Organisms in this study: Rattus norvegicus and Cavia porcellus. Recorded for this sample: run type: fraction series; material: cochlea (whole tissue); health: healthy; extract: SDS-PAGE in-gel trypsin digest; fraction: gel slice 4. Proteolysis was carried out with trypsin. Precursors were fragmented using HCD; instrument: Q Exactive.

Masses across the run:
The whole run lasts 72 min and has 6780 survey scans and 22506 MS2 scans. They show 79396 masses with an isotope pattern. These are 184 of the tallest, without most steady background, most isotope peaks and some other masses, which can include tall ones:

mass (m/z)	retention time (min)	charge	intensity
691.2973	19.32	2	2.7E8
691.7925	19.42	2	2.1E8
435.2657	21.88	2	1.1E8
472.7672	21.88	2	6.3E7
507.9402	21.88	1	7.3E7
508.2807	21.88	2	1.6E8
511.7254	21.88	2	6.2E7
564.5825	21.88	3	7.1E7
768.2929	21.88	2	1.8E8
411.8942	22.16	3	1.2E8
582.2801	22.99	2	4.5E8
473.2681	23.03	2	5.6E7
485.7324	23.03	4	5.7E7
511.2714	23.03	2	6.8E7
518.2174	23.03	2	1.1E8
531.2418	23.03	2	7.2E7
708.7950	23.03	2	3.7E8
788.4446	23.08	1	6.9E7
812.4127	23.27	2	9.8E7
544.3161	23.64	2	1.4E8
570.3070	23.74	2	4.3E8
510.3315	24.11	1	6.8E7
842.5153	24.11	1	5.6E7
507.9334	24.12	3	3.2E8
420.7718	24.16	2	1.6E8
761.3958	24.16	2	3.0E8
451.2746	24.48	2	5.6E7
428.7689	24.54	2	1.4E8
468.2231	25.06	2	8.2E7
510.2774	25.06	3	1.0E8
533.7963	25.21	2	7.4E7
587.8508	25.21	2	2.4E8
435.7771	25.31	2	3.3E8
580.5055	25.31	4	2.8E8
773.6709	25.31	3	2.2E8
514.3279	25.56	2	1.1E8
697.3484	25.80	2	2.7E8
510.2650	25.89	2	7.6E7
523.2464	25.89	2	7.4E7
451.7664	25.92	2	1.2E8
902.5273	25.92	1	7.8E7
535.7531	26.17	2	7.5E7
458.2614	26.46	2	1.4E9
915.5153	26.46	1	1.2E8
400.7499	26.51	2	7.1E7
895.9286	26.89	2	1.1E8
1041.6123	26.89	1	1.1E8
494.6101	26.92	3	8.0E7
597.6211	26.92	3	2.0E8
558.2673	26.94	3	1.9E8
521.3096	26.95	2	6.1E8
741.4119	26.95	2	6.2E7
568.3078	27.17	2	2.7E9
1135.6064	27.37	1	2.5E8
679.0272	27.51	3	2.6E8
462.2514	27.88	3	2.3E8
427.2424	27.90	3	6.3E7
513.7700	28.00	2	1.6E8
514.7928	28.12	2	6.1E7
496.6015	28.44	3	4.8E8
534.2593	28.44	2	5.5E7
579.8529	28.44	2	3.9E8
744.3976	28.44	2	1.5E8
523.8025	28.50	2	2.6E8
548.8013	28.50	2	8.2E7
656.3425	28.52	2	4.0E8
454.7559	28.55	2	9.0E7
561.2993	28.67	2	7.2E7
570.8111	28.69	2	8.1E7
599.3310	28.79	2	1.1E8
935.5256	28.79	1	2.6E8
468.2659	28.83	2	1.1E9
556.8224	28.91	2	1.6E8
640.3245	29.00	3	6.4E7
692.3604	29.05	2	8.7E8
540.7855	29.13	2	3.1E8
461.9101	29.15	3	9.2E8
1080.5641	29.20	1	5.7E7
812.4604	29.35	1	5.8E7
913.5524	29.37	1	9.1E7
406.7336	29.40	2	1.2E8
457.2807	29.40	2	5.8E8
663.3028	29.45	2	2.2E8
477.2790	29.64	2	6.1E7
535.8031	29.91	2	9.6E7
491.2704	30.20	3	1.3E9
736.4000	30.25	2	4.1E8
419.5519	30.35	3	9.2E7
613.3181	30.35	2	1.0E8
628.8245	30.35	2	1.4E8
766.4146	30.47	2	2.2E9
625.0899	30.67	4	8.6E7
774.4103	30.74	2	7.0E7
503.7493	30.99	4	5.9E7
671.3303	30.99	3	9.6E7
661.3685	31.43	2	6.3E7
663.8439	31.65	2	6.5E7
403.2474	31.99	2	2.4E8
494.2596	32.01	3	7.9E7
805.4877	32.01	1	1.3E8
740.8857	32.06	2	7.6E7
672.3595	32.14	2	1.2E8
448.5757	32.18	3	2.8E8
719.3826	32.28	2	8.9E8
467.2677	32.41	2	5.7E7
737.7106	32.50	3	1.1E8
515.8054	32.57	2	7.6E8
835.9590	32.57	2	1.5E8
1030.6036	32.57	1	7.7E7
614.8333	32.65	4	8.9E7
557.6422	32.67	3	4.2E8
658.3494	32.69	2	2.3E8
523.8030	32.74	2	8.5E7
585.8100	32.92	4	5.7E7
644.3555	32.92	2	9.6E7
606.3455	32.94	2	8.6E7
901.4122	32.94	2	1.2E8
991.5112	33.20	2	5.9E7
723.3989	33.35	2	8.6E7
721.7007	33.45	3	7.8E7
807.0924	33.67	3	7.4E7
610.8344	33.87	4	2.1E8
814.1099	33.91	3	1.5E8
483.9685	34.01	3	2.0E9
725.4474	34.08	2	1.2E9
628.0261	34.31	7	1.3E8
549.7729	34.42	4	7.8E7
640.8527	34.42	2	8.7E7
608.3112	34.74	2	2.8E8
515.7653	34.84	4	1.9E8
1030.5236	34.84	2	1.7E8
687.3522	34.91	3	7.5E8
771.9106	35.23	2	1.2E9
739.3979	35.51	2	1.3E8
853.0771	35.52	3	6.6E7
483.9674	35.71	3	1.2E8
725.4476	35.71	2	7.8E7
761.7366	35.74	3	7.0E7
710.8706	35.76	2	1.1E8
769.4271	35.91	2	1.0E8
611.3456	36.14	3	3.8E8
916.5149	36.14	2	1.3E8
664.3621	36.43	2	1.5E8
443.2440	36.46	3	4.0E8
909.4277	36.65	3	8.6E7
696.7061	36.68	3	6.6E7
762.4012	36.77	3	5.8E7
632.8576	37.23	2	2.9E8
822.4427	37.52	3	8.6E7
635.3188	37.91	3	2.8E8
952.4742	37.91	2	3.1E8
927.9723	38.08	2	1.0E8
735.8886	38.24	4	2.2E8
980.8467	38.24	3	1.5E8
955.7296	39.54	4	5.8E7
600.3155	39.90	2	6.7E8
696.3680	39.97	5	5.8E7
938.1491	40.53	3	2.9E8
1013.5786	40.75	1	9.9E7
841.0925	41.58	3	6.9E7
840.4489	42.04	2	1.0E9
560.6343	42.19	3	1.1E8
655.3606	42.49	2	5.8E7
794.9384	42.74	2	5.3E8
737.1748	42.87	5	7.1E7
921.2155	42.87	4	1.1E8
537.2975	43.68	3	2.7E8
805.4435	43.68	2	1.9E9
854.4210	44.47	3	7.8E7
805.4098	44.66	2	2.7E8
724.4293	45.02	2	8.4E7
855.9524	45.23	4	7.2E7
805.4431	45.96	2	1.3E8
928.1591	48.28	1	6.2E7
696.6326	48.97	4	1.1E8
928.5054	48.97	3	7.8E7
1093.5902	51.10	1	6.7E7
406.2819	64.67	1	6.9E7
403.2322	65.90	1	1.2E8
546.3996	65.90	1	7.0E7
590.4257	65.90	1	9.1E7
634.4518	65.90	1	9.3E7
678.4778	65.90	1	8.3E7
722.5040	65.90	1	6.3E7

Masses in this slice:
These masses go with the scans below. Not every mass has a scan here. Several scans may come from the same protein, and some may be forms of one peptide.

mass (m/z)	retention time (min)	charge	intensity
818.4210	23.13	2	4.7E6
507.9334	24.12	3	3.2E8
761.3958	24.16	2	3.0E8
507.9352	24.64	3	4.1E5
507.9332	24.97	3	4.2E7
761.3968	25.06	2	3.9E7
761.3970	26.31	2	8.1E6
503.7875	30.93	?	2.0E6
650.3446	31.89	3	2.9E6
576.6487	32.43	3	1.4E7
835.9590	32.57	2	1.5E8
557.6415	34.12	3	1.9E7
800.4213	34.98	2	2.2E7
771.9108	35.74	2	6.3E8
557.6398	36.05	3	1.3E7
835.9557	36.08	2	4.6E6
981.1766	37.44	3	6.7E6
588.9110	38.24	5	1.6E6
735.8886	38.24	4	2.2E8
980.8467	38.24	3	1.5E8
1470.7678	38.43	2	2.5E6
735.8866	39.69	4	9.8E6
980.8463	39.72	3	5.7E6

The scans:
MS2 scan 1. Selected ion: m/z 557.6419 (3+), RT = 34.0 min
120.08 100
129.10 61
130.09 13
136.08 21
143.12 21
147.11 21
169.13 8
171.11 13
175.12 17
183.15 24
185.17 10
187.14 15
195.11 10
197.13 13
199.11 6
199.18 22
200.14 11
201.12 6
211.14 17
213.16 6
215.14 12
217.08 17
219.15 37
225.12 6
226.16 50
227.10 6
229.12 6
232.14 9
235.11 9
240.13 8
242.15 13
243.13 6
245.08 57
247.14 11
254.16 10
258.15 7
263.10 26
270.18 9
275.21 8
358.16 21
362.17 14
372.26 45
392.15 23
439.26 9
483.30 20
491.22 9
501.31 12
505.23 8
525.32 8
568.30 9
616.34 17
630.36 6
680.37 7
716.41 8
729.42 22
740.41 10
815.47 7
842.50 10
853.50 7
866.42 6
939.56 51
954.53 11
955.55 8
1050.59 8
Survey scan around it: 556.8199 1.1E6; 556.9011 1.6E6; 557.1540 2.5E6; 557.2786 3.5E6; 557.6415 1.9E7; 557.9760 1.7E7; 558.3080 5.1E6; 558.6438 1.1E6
Match: VFDELQPLIDEPKK (confidence 99%)
Matched peaks:
immonium F	120.08
y(1)-H2O	129.10
y(1)-NH3	130.09
y(1)	147.11
a(2)	219.15
y(4)-H2O++	242.15
b(2)	247.14
y(2)	275.21
internal DEL	358.16
b(3)	362.17
y(3)	372.26
internal FDE	392.15
internal PLID	439.26
y(4)-H2O	483.30
b(4)	491.22
y(4)	501.31
internal FDEL	505.23
internal PLIDE	568.30
y(5)	616.34
y(6)	729.42
y(7)	842.50
y(8)	939.56
y(9)-NH3	1050.59

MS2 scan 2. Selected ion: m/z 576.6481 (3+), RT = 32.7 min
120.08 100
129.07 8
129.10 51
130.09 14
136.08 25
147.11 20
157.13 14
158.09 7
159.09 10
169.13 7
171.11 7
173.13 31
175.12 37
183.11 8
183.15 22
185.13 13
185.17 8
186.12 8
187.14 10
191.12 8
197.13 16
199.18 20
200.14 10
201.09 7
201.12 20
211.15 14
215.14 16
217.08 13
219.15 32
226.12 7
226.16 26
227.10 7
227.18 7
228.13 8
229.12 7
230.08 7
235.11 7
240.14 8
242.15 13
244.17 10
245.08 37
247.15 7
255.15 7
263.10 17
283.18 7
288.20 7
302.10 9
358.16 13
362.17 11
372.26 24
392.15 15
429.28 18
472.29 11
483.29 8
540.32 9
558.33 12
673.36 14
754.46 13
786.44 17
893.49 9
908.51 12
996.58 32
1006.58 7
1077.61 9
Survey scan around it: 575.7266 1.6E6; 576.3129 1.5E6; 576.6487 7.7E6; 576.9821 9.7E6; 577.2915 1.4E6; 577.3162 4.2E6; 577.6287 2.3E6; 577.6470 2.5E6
Against scan 1, the neutral mass is about 57.02 Da heavier. The peaks in common include scan 1's b(2), b(3), y(1) and y(3). Shifted by that mass: scan 1's y(4) to 558.33, y(5) to 673.36, y(6) to 786.44, y(8) to 996.58.
Match: VFDELQPLIDE(+57.02)PKK (confidence 55%); or VFDELQPLIDEPK(+57.02)K (confidence 15%)
The site of the modification is ambiguous.
Matched peaks (first sequence):
immonium F	120.08
y(1)-H2O	129.10
y(1)-NH3	130.09
y(1)	147.11
a(2)	219.15
b(2)	247.15
internal DEL	358.16
b(3)	362.17
y(3)	372.26
internal FDE	392.15
y(4)-H2O	540.32
y(4)	558.33
y(5)	673.36
y(6)	786.44
y(8)	996.58

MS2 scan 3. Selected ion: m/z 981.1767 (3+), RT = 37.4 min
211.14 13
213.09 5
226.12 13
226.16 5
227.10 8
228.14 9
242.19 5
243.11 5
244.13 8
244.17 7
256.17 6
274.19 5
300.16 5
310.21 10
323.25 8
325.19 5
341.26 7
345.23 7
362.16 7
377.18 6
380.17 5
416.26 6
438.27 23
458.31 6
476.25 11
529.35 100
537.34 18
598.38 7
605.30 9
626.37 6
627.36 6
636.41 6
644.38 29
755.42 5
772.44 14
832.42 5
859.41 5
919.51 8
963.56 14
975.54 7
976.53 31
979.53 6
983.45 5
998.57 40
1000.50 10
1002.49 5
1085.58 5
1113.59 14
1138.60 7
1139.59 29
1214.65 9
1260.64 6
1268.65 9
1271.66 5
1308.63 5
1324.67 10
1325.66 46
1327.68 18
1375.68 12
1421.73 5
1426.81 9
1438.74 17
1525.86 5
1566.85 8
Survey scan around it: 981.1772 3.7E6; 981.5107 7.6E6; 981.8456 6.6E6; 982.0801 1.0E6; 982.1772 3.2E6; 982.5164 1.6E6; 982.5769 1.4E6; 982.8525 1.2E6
Match: KLVQQNC(+57.02)ELFDKLGEYGFQN(+0.98)ALAVR (confidence 99%)
Matched peaks:
b(4)-H2O++	226.16
internal VQ	228.14
b(2)	242.19
internal QN	243.11
internal DK	244.13
internal ALA	256.17
y(2)	274.19
internal LGE	300.16
b(3)-H2O	323.25
b(3)	341.26
y(3)	345.23
y(4)	458.31
y(5)	529.35
y(6)-NH3	627.36
y(6)	644.38
y(7)-NH3	755.42
y(7)	772.44
y(15)-H2O++	832.42
y(8)	919.51
y(9)	976.53
b(8)	1000.50
a(9)	1085.58
b(9)	1113.59
y(10)	1139.59
b(10)	1260.64
y(11)	1268.65
y(12)-NH3	1308.63
y(12)	1325.66
b(11)	1375.68
y(13)-NH3	1421.73
y(13)	1438.74
y(14)	1566.85

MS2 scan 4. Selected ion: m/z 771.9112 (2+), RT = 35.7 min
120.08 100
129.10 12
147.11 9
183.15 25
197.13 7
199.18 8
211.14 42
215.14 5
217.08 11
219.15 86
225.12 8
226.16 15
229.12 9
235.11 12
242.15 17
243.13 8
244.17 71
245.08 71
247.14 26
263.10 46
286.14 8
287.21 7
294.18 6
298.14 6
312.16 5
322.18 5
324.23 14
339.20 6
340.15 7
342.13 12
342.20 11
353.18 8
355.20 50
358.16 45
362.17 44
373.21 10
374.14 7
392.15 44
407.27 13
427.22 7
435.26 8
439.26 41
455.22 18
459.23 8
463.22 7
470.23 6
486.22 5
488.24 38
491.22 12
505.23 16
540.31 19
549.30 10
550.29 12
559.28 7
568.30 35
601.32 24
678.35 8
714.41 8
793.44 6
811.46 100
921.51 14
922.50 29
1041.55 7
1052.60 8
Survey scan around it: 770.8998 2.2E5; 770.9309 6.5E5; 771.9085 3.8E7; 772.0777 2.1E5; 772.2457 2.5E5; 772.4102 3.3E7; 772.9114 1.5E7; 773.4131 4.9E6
Relative to scan 1, the neutral mass is about 128.10 Da lighter. Recurring here: scan 1's b(2), b(3), b(4) and y(1). Shifted by that mass: that scan's y(3) to 244.17 (y(2) here), y(4) to 373.21 (y(3) here), y(5) to 488.24 (y(4) here), y(6) to 601.32 (y(5) here), y(7) to 714.41 (y(6) here).
Match: VFDELQPLIDEPK (confidence 99%)
Matched peaks:
immonium F	120.08
y(1)-H2O	129.10
y(1)	147.11
internal PL-CO	183.15
internal PL	211.14
internal EL-CO	215.14
internal DE-CO	217.08
a(2)	219.15
internal EL-H2O	225.12
y(2)-H2O	226.16
internal ID	229.12
internal FD-CO	235.11
internal LQ	242.15
internal EL	243.13
y(2)	244.17
internal DE	245.08
b(2)	247.14
internal FD	263.10
internal PLI	324.23
internal LQP	339.20
internal DEL-H2O	340.15
internal DEP	342.13
internal LID	342.20
y(3)-H2O	355.20
internal DEL	358.16
b(3)	362.17
y(3)	373.21
internal FDE-H2O	374.14
internal FDE	392.15
internal PLID	439.26
internal IDEP	455.22
a(4)	463.22
y(4)-H2O	470.23
internal DELQ	486.22
y(4)	488.24
b(4)	491.22
internal FDEL	505.23
internal PLIDE	568.30
y(5)	601.32
y(6)	714.41
y(7)-H2O	793.44
y(7)	811.46
y(8)-H2O	921.51
y(8)-NH3	922.50
y(9)	1052.60

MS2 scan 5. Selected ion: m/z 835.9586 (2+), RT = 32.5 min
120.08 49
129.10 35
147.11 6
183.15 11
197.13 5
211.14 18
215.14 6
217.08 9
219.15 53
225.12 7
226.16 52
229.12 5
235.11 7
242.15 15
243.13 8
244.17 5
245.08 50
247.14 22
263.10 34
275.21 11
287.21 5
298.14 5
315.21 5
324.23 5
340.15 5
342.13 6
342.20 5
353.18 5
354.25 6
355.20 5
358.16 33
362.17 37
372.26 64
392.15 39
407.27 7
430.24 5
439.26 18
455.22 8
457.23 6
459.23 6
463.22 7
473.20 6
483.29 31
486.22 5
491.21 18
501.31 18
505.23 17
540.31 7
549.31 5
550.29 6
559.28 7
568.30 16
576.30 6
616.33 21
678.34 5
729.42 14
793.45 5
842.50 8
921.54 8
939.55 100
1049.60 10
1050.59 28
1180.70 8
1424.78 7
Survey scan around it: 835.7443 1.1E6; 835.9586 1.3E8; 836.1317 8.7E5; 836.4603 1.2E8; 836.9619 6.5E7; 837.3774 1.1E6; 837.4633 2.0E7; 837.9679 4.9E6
The same neutral mass as scan 1, at another charge, but 2 min earlier. The peaks in common include scan 1's y(1), y(2), y(3), y(4), y(5), y(6), y(7) and y(8).
Match: VFDELQPLIDEPKK (confidence 99%)
Matched peaks:
immonium F	120.08
y(1)-H2O	129.10
y(1)	147.11
internal PL-CO	183.15
internal PL	211.14
internal EL-CO	215.14
internal DE-CO	217.08
a(2)	219.15
internal EL-H2O	225.12
internal PK	226.16
internal ID	229.12
internal FD-CO	235.11
internal LQ	242.15
internal EL	243.13
internal DE	245.08
b(2)	247.14
internal FD	263.10
y(2)	275.21
internal PLI	324.23
internal DEL-H2O	340.15
internal DEP	342.13
internal LID	342.20
y(3)-H2O	354.25
internal EPK	355.20
internal DEL	358.16
b(3)	362.17
y(3)	372.26
internal FDE	392.15
internal PLID	439.26
internal IDEP	455.22
a(4)	463.22
b(4)-H2O	473.20
y(4)-H2O	483.29
internal DELQ	486.22
b(4)	491.21
y(4)	501.31
internal FDEL	505.23
internal PLIDE	568.30
y(5)	616.33
y(6)	729.42
y(7)	842.50
y(8)-H2O	921.54
y(8)	939.55
y(9)-H2O	1049.60
y(9)-NH3	1050.59
y(10)	1180.70
y(12)	1424.78

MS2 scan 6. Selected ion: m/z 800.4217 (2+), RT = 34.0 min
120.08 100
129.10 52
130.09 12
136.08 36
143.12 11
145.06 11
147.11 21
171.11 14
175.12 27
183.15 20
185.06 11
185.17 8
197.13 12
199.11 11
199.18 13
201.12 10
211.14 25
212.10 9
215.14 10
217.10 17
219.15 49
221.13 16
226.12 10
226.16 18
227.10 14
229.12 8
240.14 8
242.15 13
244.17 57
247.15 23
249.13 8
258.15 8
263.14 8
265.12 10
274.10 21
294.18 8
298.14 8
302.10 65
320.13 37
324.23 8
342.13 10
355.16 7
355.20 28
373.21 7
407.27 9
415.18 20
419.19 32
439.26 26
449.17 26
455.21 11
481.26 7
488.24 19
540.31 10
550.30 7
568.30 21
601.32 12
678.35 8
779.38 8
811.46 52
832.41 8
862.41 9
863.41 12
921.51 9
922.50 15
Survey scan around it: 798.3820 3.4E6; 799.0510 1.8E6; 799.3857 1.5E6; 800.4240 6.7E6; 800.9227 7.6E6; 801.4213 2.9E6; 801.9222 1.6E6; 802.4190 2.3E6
Match: VFD(+57.02)ELQPLIDEPK (confidence 45%); or (+57.02)-VFDELQPLIDEPK (confidence 25%)
The site of the modification is ambiguous.
Matched peaks (first sequence):
immonium F	120.08
y(1)-H2O	129.10
y(1)-NH3	130.09
y(1)	147.11
a(2)	219.15
y(2)-H2O	226.16
y(2)	244.17
b(2)	247.15
internal PLI	324.23
internal DEP	342.13
y(3)-H2O	355.20
y(3)	373.21
internal D(+57.02)EL	415.18
b(3)	419.19
internal PLID	439.26
internal FD(+57.02)E	449.17
internal IDEP	455.21
y(4)	488.24
internal PLIDE	568.30
y(5)	601.32
y(7)	811.46
y(8)-H2O	921.51
y(8)-NH3	922.50

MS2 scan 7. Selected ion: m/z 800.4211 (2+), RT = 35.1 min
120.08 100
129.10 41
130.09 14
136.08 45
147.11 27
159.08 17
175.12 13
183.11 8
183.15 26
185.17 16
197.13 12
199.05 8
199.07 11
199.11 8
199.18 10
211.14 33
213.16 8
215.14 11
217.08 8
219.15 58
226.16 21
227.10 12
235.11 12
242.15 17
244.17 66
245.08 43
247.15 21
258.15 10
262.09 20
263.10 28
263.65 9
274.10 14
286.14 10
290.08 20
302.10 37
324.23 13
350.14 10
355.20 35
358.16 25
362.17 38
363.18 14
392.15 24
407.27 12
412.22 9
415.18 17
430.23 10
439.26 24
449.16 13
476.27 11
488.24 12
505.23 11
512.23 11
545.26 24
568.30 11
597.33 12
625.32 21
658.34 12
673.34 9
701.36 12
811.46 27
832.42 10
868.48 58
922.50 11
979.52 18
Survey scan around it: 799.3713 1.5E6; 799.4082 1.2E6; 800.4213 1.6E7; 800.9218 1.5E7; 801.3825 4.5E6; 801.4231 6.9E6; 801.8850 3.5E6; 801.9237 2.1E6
Against scan 4, the neutral mass is about 57.02 Da heavier. Shared peaks include scan 4's b(2), b(3), y(1) and y(2). Shifted by that mass: scan 4's y(3) to 430.23, y(4) to 545.26, y(5) to 658.34, y(7) to 868.48.
Match: VFDELQPLIDE(+57.02)PK (confidence 75%)
Matched peaks:
immonium F	120.08
y(1)-H2O	129.10
y(1)-NH3	130.09
y(1)	147.11
a(2)	219.15
y(2)-H2O	226.16
y(2)	244.17
b(2)	247.15
internal PLI	324.23
internal DEL	358.16
b(3)	362.17
internal FDE	392.15
y(3)-H2O	412.22
internal IDE(+57.02)	415.18
y(3)	430.23
internal PLID	439.26
internal FDEL	505.23
internal IDE(+57.02)P	512.23
y(4)	545.26
internal PLIDE(+57.02)	625.32
y(5)	658.34
y(7)	868.48
y(8)-NH3	979.52

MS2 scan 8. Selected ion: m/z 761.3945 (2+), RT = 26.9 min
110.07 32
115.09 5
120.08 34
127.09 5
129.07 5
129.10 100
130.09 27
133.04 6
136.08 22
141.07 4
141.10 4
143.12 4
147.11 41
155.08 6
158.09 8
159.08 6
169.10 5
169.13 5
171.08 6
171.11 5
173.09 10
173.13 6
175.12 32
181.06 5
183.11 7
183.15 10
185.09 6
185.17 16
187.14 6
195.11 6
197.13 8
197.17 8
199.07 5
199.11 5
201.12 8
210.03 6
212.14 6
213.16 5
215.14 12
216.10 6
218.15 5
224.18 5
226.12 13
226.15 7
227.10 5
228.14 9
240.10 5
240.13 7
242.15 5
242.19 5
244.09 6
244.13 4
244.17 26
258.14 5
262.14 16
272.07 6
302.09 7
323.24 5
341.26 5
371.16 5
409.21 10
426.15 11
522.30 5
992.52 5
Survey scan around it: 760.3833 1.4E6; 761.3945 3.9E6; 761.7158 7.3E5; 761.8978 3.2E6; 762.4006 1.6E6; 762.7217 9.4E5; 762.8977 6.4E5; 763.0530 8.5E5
Relative to scan 3, the neutral mass is about 1419.73 Da lighter. Shared peaks include scan 3's b(2) and b(3). Shifted by that mass: that scan's y(14) to 147.11 (y(1) here).
Match: KLVQQNC(+57.02)ELFDK (confidence 99%)
Matched peaks:
immonium F	120.08
y(1)-H2O	129.10
y(1)-NH3	130.09
immonium C(cam)	133.04
y(1)	147.11
b(2)-H2O	224.18
b(2)	242.19
y(2)-H2O	244.13
y(2)	262.14
b(3)-H2O	323.24
b(3)	341.26
y(3)	409.21
y(4)	522.30

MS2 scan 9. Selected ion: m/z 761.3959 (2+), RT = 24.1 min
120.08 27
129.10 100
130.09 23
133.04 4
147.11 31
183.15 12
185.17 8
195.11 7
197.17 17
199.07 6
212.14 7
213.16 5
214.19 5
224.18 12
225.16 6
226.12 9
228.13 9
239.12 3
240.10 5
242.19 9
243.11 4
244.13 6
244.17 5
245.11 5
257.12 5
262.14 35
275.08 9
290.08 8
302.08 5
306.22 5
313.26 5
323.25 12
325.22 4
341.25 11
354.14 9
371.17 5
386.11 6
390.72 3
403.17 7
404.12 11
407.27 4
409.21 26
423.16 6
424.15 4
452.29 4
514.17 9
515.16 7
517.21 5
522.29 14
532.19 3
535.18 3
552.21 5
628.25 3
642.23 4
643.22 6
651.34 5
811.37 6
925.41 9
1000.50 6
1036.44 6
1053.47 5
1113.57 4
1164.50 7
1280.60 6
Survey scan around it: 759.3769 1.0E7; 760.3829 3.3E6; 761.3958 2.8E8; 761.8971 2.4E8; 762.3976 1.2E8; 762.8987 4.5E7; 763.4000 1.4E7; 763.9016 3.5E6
Same precursor as scan 8, but 3 min earlier. Shared peaks include that scan's b(2), b(3), y(1), y(2), y(3) and y(4).
Match: KLVQQNC(+57.02)ELFDK (confidence 99%)
Matched peaks:
immonium F	120.08
y(1)-H2O	129.10
y(1)-NH3	130.09
immonium C(cam)	133.04
y(1)	147.11
internal LV-CO	185.17
internal LV	213.16
a(2)	214.19
b(2)-H2O	224.18
b(2)-NH3	225.16
internal VQ	228.13
b(2)	242.19
internal QN	243.11
y(2)-H2O	244.13
y(2)-NH3	245.11
internal QQ	257.12
y(2)	262.14
internal NC(+57.02)	275.08
internal C(+57.02)E	290.08
a(3)	313.26
b(3)-H2O	323.25
b(3)	341.25
internal QQN	371.17
internal NC(+57.02)E-H2O	386.11
internal NC(+57.02)E	404.12
y(3)	409.21
b(4)-NH3	452.29
y(4)	522.29
internal QNC(+57.02)E	532.19
y(5)	651.34
y(6)	811.37
y(7)	925.41
b(8)	1000.50
y(8)-NH3	1036.44
y(8)	1053.47
b(9)	1113.57
y(9)-NH3	1164.50
y(10)	1280.60

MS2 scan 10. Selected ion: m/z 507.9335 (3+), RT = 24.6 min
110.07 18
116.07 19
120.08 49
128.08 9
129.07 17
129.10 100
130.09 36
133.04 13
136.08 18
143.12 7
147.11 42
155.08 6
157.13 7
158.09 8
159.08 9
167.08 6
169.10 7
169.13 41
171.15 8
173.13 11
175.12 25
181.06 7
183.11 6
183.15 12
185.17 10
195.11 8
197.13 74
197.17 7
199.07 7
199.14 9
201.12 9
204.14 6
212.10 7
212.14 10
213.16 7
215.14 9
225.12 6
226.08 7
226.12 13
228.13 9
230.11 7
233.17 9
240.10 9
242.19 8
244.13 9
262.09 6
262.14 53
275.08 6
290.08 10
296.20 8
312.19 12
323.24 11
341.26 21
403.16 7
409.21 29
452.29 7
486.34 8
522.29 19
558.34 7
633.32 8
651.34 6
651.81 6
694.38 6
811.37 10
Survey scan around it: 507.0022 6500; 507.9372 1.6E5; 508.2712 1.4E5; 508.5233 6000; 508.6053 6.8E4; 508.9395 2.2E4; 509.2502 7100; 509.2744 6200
The same neutral mass as scan 9, at another charge and at about the same time. The peaks in common include that scan's b(2), b(3), y(1), y(2), y(3), y(4), y(5) and y(6).
Match: KLVQQNC(+57.02)ELFDK (confidence 99%)
Matched peaks:
immonium F	120.08
y(1)-H2O	129.10
y(1)-NH3	130.09
immonium C(cam)	133.04
y(1)	147.11
b(2)	242.19
y(2)-H2O	244.13
y(2)	262.14
b(3)-H2O	323.24
b(3)	341.26
y(3)	409.21
b(4)-NH3	452.29
y(4)	522.29
y(5)-H2O	633.32
y(5)	651.34
b(6)-NH3	694.38
y(6)	811.37

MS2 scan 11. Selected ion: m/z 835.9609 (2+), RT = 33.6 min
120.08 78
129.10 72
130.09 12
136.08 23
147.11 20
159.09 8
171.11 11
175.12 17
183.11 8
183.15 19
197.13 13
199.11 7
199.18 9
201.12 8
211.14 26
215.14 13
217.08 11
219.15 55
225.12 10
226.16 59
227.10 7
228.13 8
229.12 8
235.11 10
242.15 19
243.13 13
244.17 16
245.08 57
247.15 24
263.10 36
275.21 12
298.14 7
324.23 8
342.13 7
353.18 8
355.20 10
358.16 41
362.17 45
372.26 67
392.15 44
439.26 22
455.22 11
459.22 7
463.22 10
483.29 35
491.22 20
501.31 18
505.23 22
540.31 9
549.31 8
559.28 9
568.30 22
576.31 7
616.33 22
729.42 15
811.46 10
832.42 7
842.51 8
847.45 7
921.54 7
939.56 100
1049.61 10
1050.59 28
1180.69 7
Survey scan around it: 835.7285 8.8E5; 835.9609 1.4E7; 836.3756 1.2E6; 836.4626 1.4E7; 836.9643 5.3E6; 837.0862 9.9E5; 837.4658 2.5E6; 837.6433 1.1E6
Same neutral mass as scan 1, at another charge and at about the same time. The peaks in common include scan 1's y(1), y(2), y(3), y(4), y(5), y(6), y(7) and y(8).
Match: VFDELQPLIDEPKK (confidence 99%)
Matched peaks:
immonium F	120.08
y(1)-H2O	129.10
y(1)-NH3	130.09
y(1)	147.11
internal PL-CO	183.15
internal EP-CO	199.11
internal ID-CO	201.12
internal PL	211.14
internal EL-CO	215.14
internal DE-CO	217.08
a(2)	219.15
internal EL-H2O	225.12
internal PK	226.16
internal EP	227.10
internal ID	229.12
internal LQ	242.15
internal EL	243.13
internal DE	245.08
b(2)	247.15
internal FD	263.10
y(2)	275.21
internal PLI	324.23
internal DEP	342.13
internal EPK	355.20
internal DEL	358.16
b(3)	362.17
y(3)	372.26
internal FDE	392.15
internal PLID	439.26
internal IDEP	455.22
a(4)	463.22
y(4)-H2O	483.29
b(4)	491.22
y(4)	501.31
internal FDEL	505.23
internal PLIDE	568.30
y(5)	616.33
y(6)	729.42
y(7)	842.51
y(8)-H2O	921.54
y(8)	939.56
y(9)-H2O	1049.61
y(9)-NH3	1050.59
y(10)	1180.69

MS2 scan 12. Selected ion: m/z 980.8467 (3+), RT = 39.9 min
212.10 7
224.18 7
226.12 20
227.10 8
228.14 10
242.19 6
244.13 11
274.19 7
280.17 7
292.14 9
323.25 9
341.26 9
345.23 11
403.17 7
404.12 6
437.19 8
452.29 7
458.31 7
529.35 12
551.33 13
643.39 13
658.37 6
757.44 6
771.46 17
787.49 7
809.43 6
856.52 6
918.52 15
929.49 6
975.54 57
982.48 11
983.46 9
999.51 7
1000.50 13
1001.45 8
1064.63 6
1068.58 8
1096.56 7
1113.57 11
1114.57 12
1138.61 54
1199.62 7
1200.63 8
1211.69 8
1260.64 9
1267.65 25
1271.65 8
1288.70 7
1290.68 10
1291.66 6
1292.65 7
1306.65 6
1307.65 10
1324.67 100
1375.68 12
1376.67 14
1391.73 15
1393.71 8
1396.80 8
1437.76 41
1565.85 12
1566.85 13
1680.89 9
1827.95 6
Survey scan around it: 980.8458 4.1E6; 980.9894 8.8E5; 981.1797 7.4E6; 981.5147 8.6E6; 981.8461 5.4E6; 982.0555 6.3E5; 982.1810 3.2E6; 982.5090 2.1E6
Relative to scan 3, the neutral mass is about 0.99 Da lighter. Recurring here: scan 3's b(8), b(9), b(10), b(11), y(2), y(3), y(4) and y(5). Shifted by that mass: scan 3's y(6) to 643.39, y(7) to 771.46, y(8) to 918.52, y(9) to 975.54, y(10) to 1138.61.
Match: KLVQQNC(+57.02)ELFDKLGEYGFQNALAVR (confidence 99%)
Matched peaks:
b(2)-H2O	224.18
internal VQ	228.14
b(2)	242.19
internal DK	244.13
y(2)	274.19
b(3)-H2O	323.25
b(3)	341.26
y(3)	345.23
internal C(+57.02)EL	403.17
internal NC(+57.02)E	404.12
b(4)-NH3	452.29
y(4)	458.31
y(5)	529.35
y(6)	643.39
y(7)	771.46
y(8)	918.52
y(9)	975.54
b(8)-H2O	982.48
b(8)-NH3	983.46
b(8)	1000.50
b(9)-NH3	1096.56
b(9)	1113.57
b(9) 13C	1114.57
y(10)	1138.61
b(10)	1260.64
y(11)	1267.65
y(12)-H2O	1306.65
y(12)-NH3	1307.65
y(12)	1324.67
b(11)	1375.68
y(13)	1437.76
y(14)	1565.85
y(14) 13C	1566.85
y(15)	1680.89
y(16)	1827.95

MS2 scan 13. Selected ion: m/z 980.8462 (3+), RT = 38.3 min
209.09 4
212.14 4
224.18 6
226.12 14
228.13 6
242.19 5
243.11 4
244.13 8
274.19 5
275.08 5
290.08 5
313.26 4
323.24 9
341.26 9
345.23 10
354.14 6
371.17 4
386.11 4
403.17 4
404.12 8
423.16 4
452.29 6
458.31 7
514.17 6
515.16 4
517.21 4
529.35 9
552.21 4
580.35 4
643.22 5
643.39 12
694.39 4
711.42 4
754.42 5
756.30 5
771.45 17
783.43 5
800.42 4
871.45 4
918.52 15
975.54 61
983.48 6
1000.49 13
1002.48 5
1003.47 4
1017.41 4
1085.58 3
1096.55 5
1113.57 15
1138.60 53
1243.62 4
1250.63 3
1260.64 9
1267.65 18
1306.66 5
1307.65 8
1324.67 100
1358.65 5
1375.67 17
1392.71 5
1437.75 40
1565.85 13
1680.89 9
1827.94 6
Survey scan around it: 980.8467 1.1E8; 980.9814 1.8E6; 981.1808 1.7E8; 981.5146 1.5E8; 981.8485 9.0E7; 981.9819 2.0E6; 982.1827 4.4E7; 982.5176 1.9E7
The same precursor as scan 12, but 2 min earlier. Shared peaks include that scan's y(9), y(10), y(11), y(12), y(13), y(14), y(15) and y(16).
Match: KLVQQNC(+57.02)ELFDKLGEYGFQNALAVR (confidence 99%)
Matched peaks:
b(2)-H2O	224.18
internal VQ	228.13
b(2)	242.19
internal QN	243.11
internal DK	244.13
y(2)	274.19
internal NC(+57.02)	275.08
internal C(+57.02)E	290.08
a(3)	313.26
b(3)-H2O	323.24
b(3)	341.26
y(3)	345.23
internal QQN	371.17
internal NC(+57.02)E-H2O	386.11
internal C(+57.02)EL	403.17
internal NC(+57.02)E	404.12
b(4)-NH3	452.29
y(4)	458.31
internal NC(+57.02)EL	517.21
y(5)	529.35
b(5)-NH3	580.35
y(6)	643.39
b(6)-NH3	694.39
b(6)	711.42
y(7)-NH3	754.42
y(7)	771.45
y(14)++	783.43
b(13)-NH3++	800.42
b(7)	871.45
y(8)	918.52
y(9)	975.54
b(8)	1000.49
a(9)	1085.58
b(9)-NH3	1096.55
b(9)	1113.57
y(10)	1138.60
b(10)-NH3	1243.62
y(11)-NH3	1250.63
b(10)	1260.64
y(11)	1267.65
y(12)-H2O	1306.66
y(12)-NH3	1307.65
y(12)	1324.67
b(11)-NH3	1358.65
b(11)	1375.67
y(13)	1437.75
y(14)	1565.85
y(15)	1680.89
y(16)	1827.94

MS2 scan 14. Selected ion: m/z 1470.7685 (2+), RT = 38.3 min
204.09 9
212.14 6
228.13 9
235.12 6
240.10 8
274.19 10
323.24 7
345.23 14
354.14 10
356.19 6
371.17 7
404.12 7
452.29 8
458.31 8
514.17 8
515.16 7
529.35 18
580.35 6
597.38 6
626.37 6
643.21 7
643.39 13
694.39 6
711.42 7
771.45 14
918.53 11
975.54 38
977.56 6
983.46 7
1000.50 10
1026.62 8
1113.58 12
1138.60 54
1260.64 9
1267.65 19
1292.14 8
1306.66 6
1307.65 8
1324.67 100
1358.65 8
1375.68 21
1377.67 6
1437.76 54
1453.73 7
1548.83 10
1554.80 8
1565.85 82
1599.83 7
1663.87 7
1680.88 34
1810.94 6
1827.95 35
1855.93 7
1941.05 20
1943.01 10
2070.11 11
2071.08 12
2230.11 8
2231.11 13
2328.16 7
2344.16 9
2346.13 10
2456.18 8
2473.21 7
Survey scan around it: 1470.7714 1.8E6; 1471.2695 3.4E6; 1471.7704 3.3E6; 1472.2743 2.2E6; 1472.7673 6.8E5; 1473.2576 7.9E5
Same neutral mass as scan 12, in a different charge state, but 2 min earlier. Shared peaks include that scan's y(9), y(10), y(11), y(12), y(13), y(14), y(15) and y(16).
Match: KLVQQNC(+57.02)ELFDKLGEYGFQNALAVR (confidence 99%)
Matched peaks:
internal VQ	228.13
y(2)	274.19
b(3)-H2O	323.24
y(3)	345.23
internal VQQ	356.19
internal QQN	371.17
internal NC(+57.02)E	404.12
b(4)-NH3	452.29
y(4)	458.31
y(5)	529.35
b(5)-NH3	580.35
b(5)	597.38
y(6)-NH3	626.37
y(6)	643.39
b(6)-NH3	694.39
b(6)	711.42
y(7)	771.45
y(8)	918.53
y(9)	975.54
b(8)-NH3	983.46
b(8)	1000.50
b(9)	1113.58
y(10)	1138.60
b(10)	1260.64
y(11)	1267.65
y(22)-NH3++	1292.14
y(12)-H2O	1306.66
y(12)-NH3	1307.65
y(12)	1324.67
b(11)-NH3	1358.65
b(11)	1375.68
y(13)	1437.76
y(14)-NH3	1548.83
y(14)	1565.85
b(13)-NH3	1599.83
y(15)-NH3	1663.87
y(15)	1680.88
y(16)-NH3	1810.94
y(16)	1827.95
y(17)	1941.05
y(19)	2230.11
y(19) 13C	2231.11
y(20)	2344.16

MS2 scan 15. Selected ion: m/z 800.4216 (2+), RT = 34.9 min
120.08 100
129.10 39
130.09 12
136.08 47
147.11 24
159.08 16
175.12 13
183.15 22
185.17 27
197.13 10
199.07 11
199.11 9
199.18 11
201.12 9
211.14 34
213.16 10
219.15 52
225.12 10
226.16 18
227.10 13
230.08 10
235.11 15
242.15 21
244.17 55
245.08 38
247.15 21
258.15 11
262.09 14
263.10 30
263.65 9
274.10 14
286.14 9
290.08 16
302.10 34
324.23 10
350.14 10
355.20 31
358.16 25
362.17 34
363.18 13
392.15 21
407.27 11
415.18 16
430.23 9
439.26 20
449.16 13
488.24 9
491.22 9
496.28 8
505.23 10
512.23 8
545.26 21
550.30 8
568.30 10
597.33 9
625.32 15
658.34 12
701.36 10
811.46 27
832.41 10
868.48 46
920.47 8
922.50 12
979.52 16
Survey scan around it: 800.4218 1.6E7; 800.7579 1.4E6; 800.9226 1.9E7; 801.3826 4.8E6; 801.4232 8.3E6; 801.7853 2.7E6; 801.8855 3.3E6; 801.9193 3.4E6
Compared with scan 4, the neutral mass is about 57.02 Da heavier. Shared peaks include that scan's b(2), b(3), b(4), y(1) and y(2). Moved by the same mass: that scan's y(3) to 430.23, y(4) to 545.26, y(5) to 658.34, y(7) to 868.48.
Match: VFDELQPLIDE(+57.02)PK (confidence 50%); or VFDELQPLID(+57.02)EPK (confidence 20%)
The site of the modification is ambiguous.
Matched peaks (first sequence):
immonium F	120.08
y(1)-H2O	129.10
y(1)-NH3	130.09
y(1)	147.11
a(2)	219.15
y(2)-H2O	226.16
y(2)	244.17
b(2)	247.15
internal PLI	324.23
internal DEL	358.16
b(3)	362.17
internal FDE	392.15
internal IDE(+57.02)	415.18
y(3)	430.23
internal PLID	439.26
b(4)	491.22
internal FDEL	505.23
internal IDE(+57.02)P	512.23
y(4)	545.26
internal PLIDE(+57.02)	625.32
y(5)	658.34
y(7)	868.48
y(8)-NH3	979.52

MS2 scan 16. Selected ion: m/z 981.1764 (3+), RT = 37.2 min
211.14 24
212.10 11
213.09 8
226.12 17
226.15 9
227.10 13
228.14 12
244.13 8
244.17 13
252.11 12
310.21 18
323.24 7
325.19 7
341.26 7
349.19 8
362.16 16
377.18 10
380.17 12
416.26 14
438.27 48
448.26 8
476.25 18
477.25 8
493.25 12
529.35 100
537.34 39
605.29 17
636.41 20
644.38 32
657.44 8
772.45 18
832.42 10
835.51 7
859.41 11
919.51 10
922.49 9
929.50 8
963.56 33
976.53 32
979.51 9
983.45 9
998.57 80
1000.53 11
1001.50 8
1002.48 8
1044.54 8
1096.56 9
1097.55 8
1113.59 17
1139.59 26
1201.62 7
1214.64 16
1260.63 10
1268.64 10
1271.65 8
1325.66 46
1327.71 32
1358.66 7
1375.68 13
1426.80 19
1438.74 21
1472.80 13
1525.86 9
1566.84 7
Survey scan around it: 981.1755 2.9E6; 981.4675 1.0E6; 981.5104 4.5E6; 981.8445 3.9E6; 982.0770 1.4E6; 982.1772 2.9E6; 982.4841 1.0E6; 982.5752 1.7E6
The same precursor as scan 3 and at about the same time. Recurring here: scan 3's y(6), y(8), y(9), y(10), y(11), y(12), y(13) and y(14).
Match: KLVQQNC(+57.02)ELFDKLGEYGFQN(+0.98)ALAVR (confidence 98%)
Matched peaks:
b(4)-H2O++	226.15
b(3)-H2O	323.24
b(3)	341.26
y(5)	529.35
y(6)	644.38
y(15)-H2O++	832.42
y(8)	919.51
y(9)	976.53
b(8)-NH3	983.45
b(9)-NH3	1096.56
b(9)	1113.59
y(10)	1139.59
b(10)	1260.63
y(11)	1268.64
y(12)	1325.66
b(11)-NH3	1358.66
b(11)	1375.68
y(13)	1438.74
y(14)	1566.84

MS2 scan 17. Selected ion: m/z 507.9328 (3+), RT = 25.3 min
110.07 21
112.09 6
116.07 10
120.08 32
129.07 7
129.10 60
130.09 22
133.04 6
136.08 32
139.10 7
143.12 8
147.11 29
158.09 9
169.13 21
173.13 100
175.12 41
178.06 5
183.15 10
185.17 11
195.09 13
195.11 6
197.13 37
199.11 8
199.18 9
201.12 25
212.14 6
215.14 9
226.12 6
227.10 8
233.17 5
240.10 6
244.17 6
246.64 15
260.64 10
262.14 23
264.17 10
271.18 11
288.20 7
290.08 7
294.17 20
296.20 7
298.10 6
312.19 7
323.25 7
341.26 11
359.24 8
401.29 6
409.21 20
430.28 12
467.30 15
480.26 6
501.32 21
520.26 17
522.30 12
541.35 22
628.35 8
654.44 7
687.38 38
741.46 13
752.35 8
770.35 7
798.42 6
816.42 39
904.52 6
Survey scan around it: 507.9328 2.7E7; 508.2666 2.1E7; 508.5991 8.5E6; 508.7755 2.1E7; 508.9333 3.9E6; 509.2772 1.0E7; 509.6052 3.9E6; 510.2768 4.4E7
The same neutral mass as scan 9, at another charge. The peaks in common include scan 9's b(3), y(1), y(2), y(3) and y(4).
Match: KLVQQNC(+57.02)ELFDK (confidence 90%)
Matched peaks:
immonium F	120.08
y(1)-H2O	129.10
y(1)-NH3	130.09
immonium C(cam)	133.04
y(1)	147.11
y(2)	262.14
b(3)-H2O	323.25
b(3)	341.26
y(3)	409.21
y(4)	522.30

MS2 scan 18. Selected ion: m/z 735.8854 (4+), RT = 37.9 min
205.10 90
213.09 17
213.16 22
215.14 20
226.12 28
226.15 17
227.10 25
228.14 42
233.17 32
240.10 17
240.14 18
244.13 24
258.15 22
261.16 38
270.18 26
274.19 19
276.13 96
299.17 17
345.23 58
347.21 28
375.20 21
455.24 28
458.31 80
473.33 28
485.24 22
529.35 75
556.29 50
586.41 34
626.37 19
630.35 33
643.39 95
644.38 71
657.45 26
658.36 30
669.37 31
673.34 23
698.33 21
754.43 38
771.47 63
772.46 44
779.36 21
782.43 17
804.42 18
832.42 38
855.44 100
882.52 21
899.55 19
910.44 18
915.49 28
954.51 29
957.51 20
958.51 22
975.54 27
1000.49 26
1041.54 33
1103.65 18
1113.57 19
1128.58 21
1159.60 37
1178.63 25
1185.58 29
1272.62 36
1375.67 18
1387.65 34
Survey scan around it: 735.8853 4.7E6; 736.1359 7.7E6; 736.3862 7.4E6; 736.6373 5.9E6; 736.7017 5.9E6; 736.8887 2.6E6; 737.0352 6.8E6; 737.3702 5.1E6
Same neutral mass as scan 13, in a different charge state and at about the same time. The peaks in common include scan 13's b(9), b(11), y(2), y(3), y(4), y(5), y(6) and y(9).
Match: KLVQQNC(+57.02)ELFDKLGEYGFQNALAVR (confidence 90%)
Matched peaks:
b(4)-H2O++	226.15
y(2)	274.19
internal NAL	299.17
y(3)	345.23
b(6)-H2O++	347.21
y(4)	458.31
y(5)	529.35
y(6)-NH3	626.37
y(6)	643.39
y(9)-NH3	958.51
y(9)	975.54
b(8)	1000.49
b(9)	1113.57
b(11)	1375.67
Apparently also in the isolation window: FGAVFLWDSGSSVGEITGHNK, 3+, precursor 736.70. Ions: b(2) 205.10, y(2) 261.16, b(3) 276.13, b(4) 375.20, y(4) 455.24, y(5) 556.29, y(6) 669.37, y(8) 855.44, y(9) 954.51, y(10) 1041.54, y(11) 1128.58, y(13) 1272.62, y(14) 1387.65

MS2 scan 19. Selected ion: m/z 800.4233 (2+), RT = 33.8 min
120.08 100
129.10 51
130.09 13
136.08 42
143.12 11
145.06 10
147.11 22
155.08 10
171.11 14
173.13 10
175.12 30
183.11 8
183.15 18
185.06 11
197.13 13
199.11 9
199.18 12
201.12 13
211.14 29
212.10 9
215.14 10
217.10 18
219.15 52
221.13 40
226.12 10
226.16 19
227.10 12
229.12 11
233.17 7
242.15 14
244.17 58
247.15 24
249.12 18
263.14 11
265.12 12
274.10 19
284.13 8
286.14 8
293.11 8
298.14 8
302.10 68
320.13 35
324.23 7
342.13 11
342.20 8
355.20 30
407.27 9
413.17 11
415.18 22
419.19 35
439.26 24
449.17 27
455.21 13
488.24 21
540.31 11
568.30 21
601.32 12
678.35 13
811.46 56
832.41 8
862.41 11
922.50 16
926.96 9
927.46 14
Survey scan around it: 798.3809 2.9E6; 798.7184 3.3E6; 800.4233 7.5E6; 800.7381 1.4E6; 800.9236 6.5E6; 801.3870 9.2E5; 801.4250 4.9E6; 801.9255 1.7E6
Match: VFD(+57.02)ELQPLIDEPK (confidence 40%); or (+57.02)-VFDELQPLIDEPK (confidence 30%)
The site of the modification is ambiguous.
Matched peaks (first sequence):
immonium F	120.08
y(1)-H2O	129.10
y(1)-NH3	130.09
y(1)	147.11
a(2)	219.15
y(2)-H2O	226.16
y(2)	244.17
b(2)	247.15
internal PLI	324.23
internal DEP	342.13
internal LID	342.20
y(3)-H2O	355.20
internal D(+57.02)EL	415.18
b(3)	419.19
internal PLID	439.26
internal FD(+57.02)E	449.17
internal IDEP	455.21
y(4)	488.24
internal PLIDE	568.30
y(5)	601.32
y(7)	811.46
y(8)-NH3	922.50

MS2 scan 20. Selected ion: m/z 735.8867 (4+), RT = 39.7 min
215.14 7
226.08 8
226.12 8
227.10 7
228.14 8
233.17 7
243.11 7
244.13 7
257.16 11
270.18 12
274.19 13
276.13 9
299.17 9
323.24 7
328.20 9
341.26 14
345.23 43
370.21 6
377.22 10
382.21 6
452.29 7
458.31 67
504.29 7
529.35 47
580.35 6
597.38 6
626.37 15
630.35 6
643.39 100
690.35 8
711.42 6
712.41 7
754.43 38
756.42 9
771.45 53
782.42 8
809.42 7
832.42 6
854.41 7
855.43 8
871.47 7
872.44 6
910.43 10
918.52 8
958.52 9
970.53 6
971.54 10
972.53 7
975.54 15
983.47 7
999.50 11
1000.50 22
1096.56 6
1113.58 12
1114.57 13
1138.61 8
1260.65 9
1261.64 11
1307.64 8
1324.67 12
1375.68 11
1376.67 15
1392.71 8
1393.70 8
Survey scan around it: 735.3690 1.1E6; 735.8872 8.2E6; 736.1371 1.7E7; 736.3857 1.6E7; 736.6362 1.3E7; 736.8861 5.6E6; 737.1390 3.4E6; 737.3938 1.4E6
The same neutral mass as scan 12, at another charge and at about the same time. Recurring here: that scan's y(4), y(5), y(6), y(7), y(8), y(9), y(10) and y(12).
Match: KLVQQNC(+57.02)ELFDKLGEYGFQNALAVR (confidence 99%)
Matched peaks:
internal VQ	228.14
internal QN	243.11
internal DK	244.13
y(2)-NH3	257.16
y(2)	274.19
internal FQ	276.13
internal NAL	299.17
b(3)-H2O	323.24
y(3)-NH3	328.20
b(3)	341.26
y(3)	345.23
internal NALA	370.21
b(4)-NH3	452.29
y(4)	458.31
internal LFDK	504.29
y(5)	529.35
b(5)-NH3	580.35
b(5)	597.38
y(6)-NH3	626.37
y(6)	643.39
b(6)	711.42
y(7)-NH3	754.43
y(7)	771.45
y(15)-NH3++	832.42
b(7)-NH3	854.41
y(8)	918.52
y(9)-NH3	958.52
y(9)	975.54
b(8)-NH3	983.47
b(8)	1000.50
b(9)-NH3	1096.56
b(9)	1113.58
y(10)	1138.61
b(10)	1260.65
b(10) 13C	1261.64
y(12)-NH3	1307.64
y(12)	1324.67
b(11)	1375.68
b(11) 13C	1376.67

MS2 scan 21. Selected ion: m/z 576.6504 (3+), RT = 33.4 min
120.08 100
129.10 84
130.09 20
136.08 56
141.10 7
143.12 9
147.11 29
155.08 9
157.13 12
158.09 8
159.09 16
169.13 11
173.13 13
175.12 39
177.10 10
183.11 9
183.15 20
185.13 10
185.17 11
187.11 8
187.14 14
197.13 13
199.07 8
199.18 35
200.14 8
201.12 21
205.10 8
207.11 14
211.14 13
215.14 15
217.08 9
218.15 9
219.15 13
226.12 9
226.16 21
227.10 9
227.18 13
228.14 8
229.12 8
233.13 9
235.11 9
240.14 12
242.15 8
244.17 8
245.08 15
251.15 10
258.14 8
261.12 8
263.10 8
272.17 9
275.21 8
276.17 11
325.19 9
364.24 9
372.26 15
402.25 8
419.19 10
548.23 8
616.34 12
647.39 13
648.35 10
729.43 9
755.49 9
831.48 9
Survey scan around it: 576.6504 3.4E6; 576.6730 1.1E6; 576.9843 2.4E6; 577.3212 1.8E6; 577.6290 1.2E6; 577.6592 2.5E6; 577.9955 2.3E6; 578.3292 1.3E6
Against scan 11, this peptide measures about 57.02 Da heavier. Shared peaks include scan 11's y(1), y(2), y(3), y(5) and y(6). Shifted by that mass: that scan's b(3) to 419.19, b(4) to 548.23.
Match: (+57.02)-VFDELQPLIDEPKK (confidence 70%)
Matched peaks:
immonium F	120.08
a(1)	129.10
y(1)-NH3	130.09
y(1)	147.11
y(4)-H2O++	242.15
y(4)++	251.15
y(2)	275.21
a(2)	276.17
y(3)	372.26
b(3)	419.19
b(4)	548.23
y(5)	616.34
y(6)	729.43

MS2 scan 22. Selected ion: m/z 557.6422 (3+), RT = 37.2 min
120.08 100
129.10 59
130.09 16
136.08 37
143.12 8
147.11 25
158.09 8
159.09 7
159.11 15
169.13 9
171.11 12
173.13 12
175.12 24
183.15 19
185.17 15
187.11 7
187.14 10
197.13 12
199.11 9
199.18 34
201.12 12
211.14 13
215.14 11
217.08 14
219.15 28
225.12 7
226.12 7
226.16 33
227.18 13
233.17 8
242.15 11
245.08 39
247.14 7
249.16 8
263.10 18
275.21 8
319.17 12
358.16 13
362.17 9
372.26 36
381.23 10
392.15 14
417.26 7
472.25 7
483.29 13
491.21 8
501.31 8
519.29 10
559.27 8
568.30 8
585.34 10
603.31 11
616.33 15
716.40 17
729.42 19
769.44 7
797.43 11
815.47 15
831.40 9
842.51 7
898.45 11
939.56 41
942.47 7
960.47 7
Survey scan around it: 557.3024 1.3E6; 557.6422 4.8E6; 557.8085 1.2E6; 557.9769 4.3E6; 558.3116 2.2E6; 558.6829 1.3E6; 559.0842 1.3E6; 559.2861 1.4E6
The same precursor as scan 1, but 3 min later. The peaks in common include scan 1's y(1), y(2), y(3), y(4), y(5), y(6), y(7) and y(8).
Match: VFDELQPLIDEPKK (confidence 99%)
Matched peaks:
immonium F	120.08
y(1)-H2O	129.10
y(1)-NH3	130.09
y(1)	147.11
a(2)	219.15
y(4)-H2O++	242.15
b(2)	247.14
y(2)	275.21
internal DEL	358.16
b(3)	362.17
y(3)	372.26
internal FDE	392.15
y(4)-H2O	483.29
b(4)	491.21
y(4)	501.31
internal PLIDE	568.30
y(5)	616.33
y(6)	729.42
y(7)	842.51
y(8)	939.56

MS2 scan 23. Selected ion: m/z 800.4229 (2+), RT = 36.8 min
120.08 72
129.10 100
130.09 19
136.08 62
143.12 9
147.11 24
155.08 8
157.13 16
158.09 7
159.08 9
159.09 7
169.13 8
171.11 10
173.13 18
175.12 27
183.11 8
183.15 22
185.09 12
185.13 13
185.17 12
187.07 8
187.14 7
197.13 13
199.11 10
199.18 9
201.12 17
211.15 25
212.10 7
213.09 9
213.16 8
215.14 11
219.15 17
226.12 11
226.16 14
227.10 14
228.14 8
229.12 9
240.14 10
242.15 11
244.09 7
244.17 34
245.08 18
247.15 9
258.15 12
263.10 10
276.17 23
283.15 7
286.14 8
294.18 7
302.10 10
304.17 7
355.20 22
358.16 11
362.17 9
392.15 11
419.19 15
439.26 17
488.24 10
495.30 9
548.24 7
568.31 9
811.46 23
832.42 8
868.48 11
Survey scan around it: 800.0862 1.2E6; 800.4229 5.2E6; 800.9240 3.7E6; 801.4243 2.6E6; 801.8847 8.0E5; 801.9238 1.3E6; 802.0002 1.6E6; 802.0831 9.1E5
Relative to scan 4, the neutral mass is about 57.02 Da heavier. The peaks in common include that scan's y(1), y(2), y(4) and y(7). Shifted by that mass: that scan's b(2) to 304.17, b(3) to 419.19, b(4) to 548.24.
Match: (+57.02)-VFDELQPLIDEPK (confidence 70%)
Matched peaks:
immonium F	120.08
a(1)	129.10
y(1)-NH3	130.09
y(1)	147.11
y(2)-H2O	226.16
y(2)	244.17
a(2)	276.17
b(2)	304.17
y(3)-H2O	355.20
internal DEL	358.16
internal FDE	392.15
b(3)	419.19
internal PLID	439.26
y(4)	488.24
b(4)	548.24
y(7)	811.46

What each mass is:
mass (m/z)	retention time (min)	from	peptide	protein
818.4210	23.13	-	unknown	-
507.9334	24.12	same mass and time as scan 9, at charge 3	KLVQQNC(+57.02)ELFDK	ALB
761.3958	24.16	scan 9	KLVQQNC(+57.02)ELFDK	ALB
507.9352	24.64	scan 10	KLVQQNC(+57.02)ELFDK	ALB
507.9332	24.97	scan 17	KLVQQNC(+57.02)ELFDK	ALB
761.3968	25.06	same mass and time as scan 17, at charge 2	KLVQQNC(+57.02)ELFDK	ALB
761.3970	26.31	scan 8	KLVQQNC(+57.02)ELFDK	ALB
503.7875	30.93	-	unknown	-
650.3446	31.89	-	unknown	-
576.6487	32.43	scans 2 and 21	(+57.02)-VFDELQPLIDEPKK (uncertain)	ALB, if the peptide is right
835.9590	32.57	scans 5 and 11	VFDELQPLIDEPKK	ALB
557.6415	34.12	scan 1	VFDELQPLIDEPKK	ALB
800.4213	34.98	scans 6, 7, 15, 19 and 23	VFDELQPLIDE(+57.02)PK (uncertain)	ALB, if the peptide is right
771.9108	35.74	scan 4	VFDELQPLIDEPK	ALB
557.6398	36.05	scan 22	VFDELQPLIDEPKK	ALB
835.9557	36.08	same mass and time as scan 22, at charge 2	VFDELQPLIDEPKK	ALB
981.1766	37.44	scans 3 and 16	KLVQQNC(+57.02)ELFDKLGEYGFQN(+0.98)ALAVR	ALB
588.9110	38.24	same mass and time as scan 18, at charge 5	KLVQQNC(+57.02)ELFDKLGEYGFQNALAVR	ALB
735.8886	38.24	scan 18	KLVQQNC(+57.02)ELFDKLGEYGFQNALAVR	ALB
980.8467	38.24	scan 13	KLVQQNC(+57.02)ELFDKLGEYGFQNALAVR	ALB
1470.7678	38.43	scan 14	KLVQQNC(+57.02)ELFDKLGEYGFQNALAVR	ALB
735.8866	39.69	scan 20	KLVQQNC(+57.02)ELFDKLGEYGFQNALAVR	ALB
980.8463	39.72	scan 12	KLVQQNC(+57.02)ELFDKLGEYGFQNALAVR	ALB

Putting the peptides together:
- Scans 1, 3, 4, 5, 8, 9, 10, 11, 12, 13, 14, 16, 17, 18, 20 and 22: 4 peptides of Albumin (ALB, Q6WDN9). These scans cover residues 397-434 of its 608 residues. Scans 2, 6, 7, 15, 19, 21 and 23 may belong here too.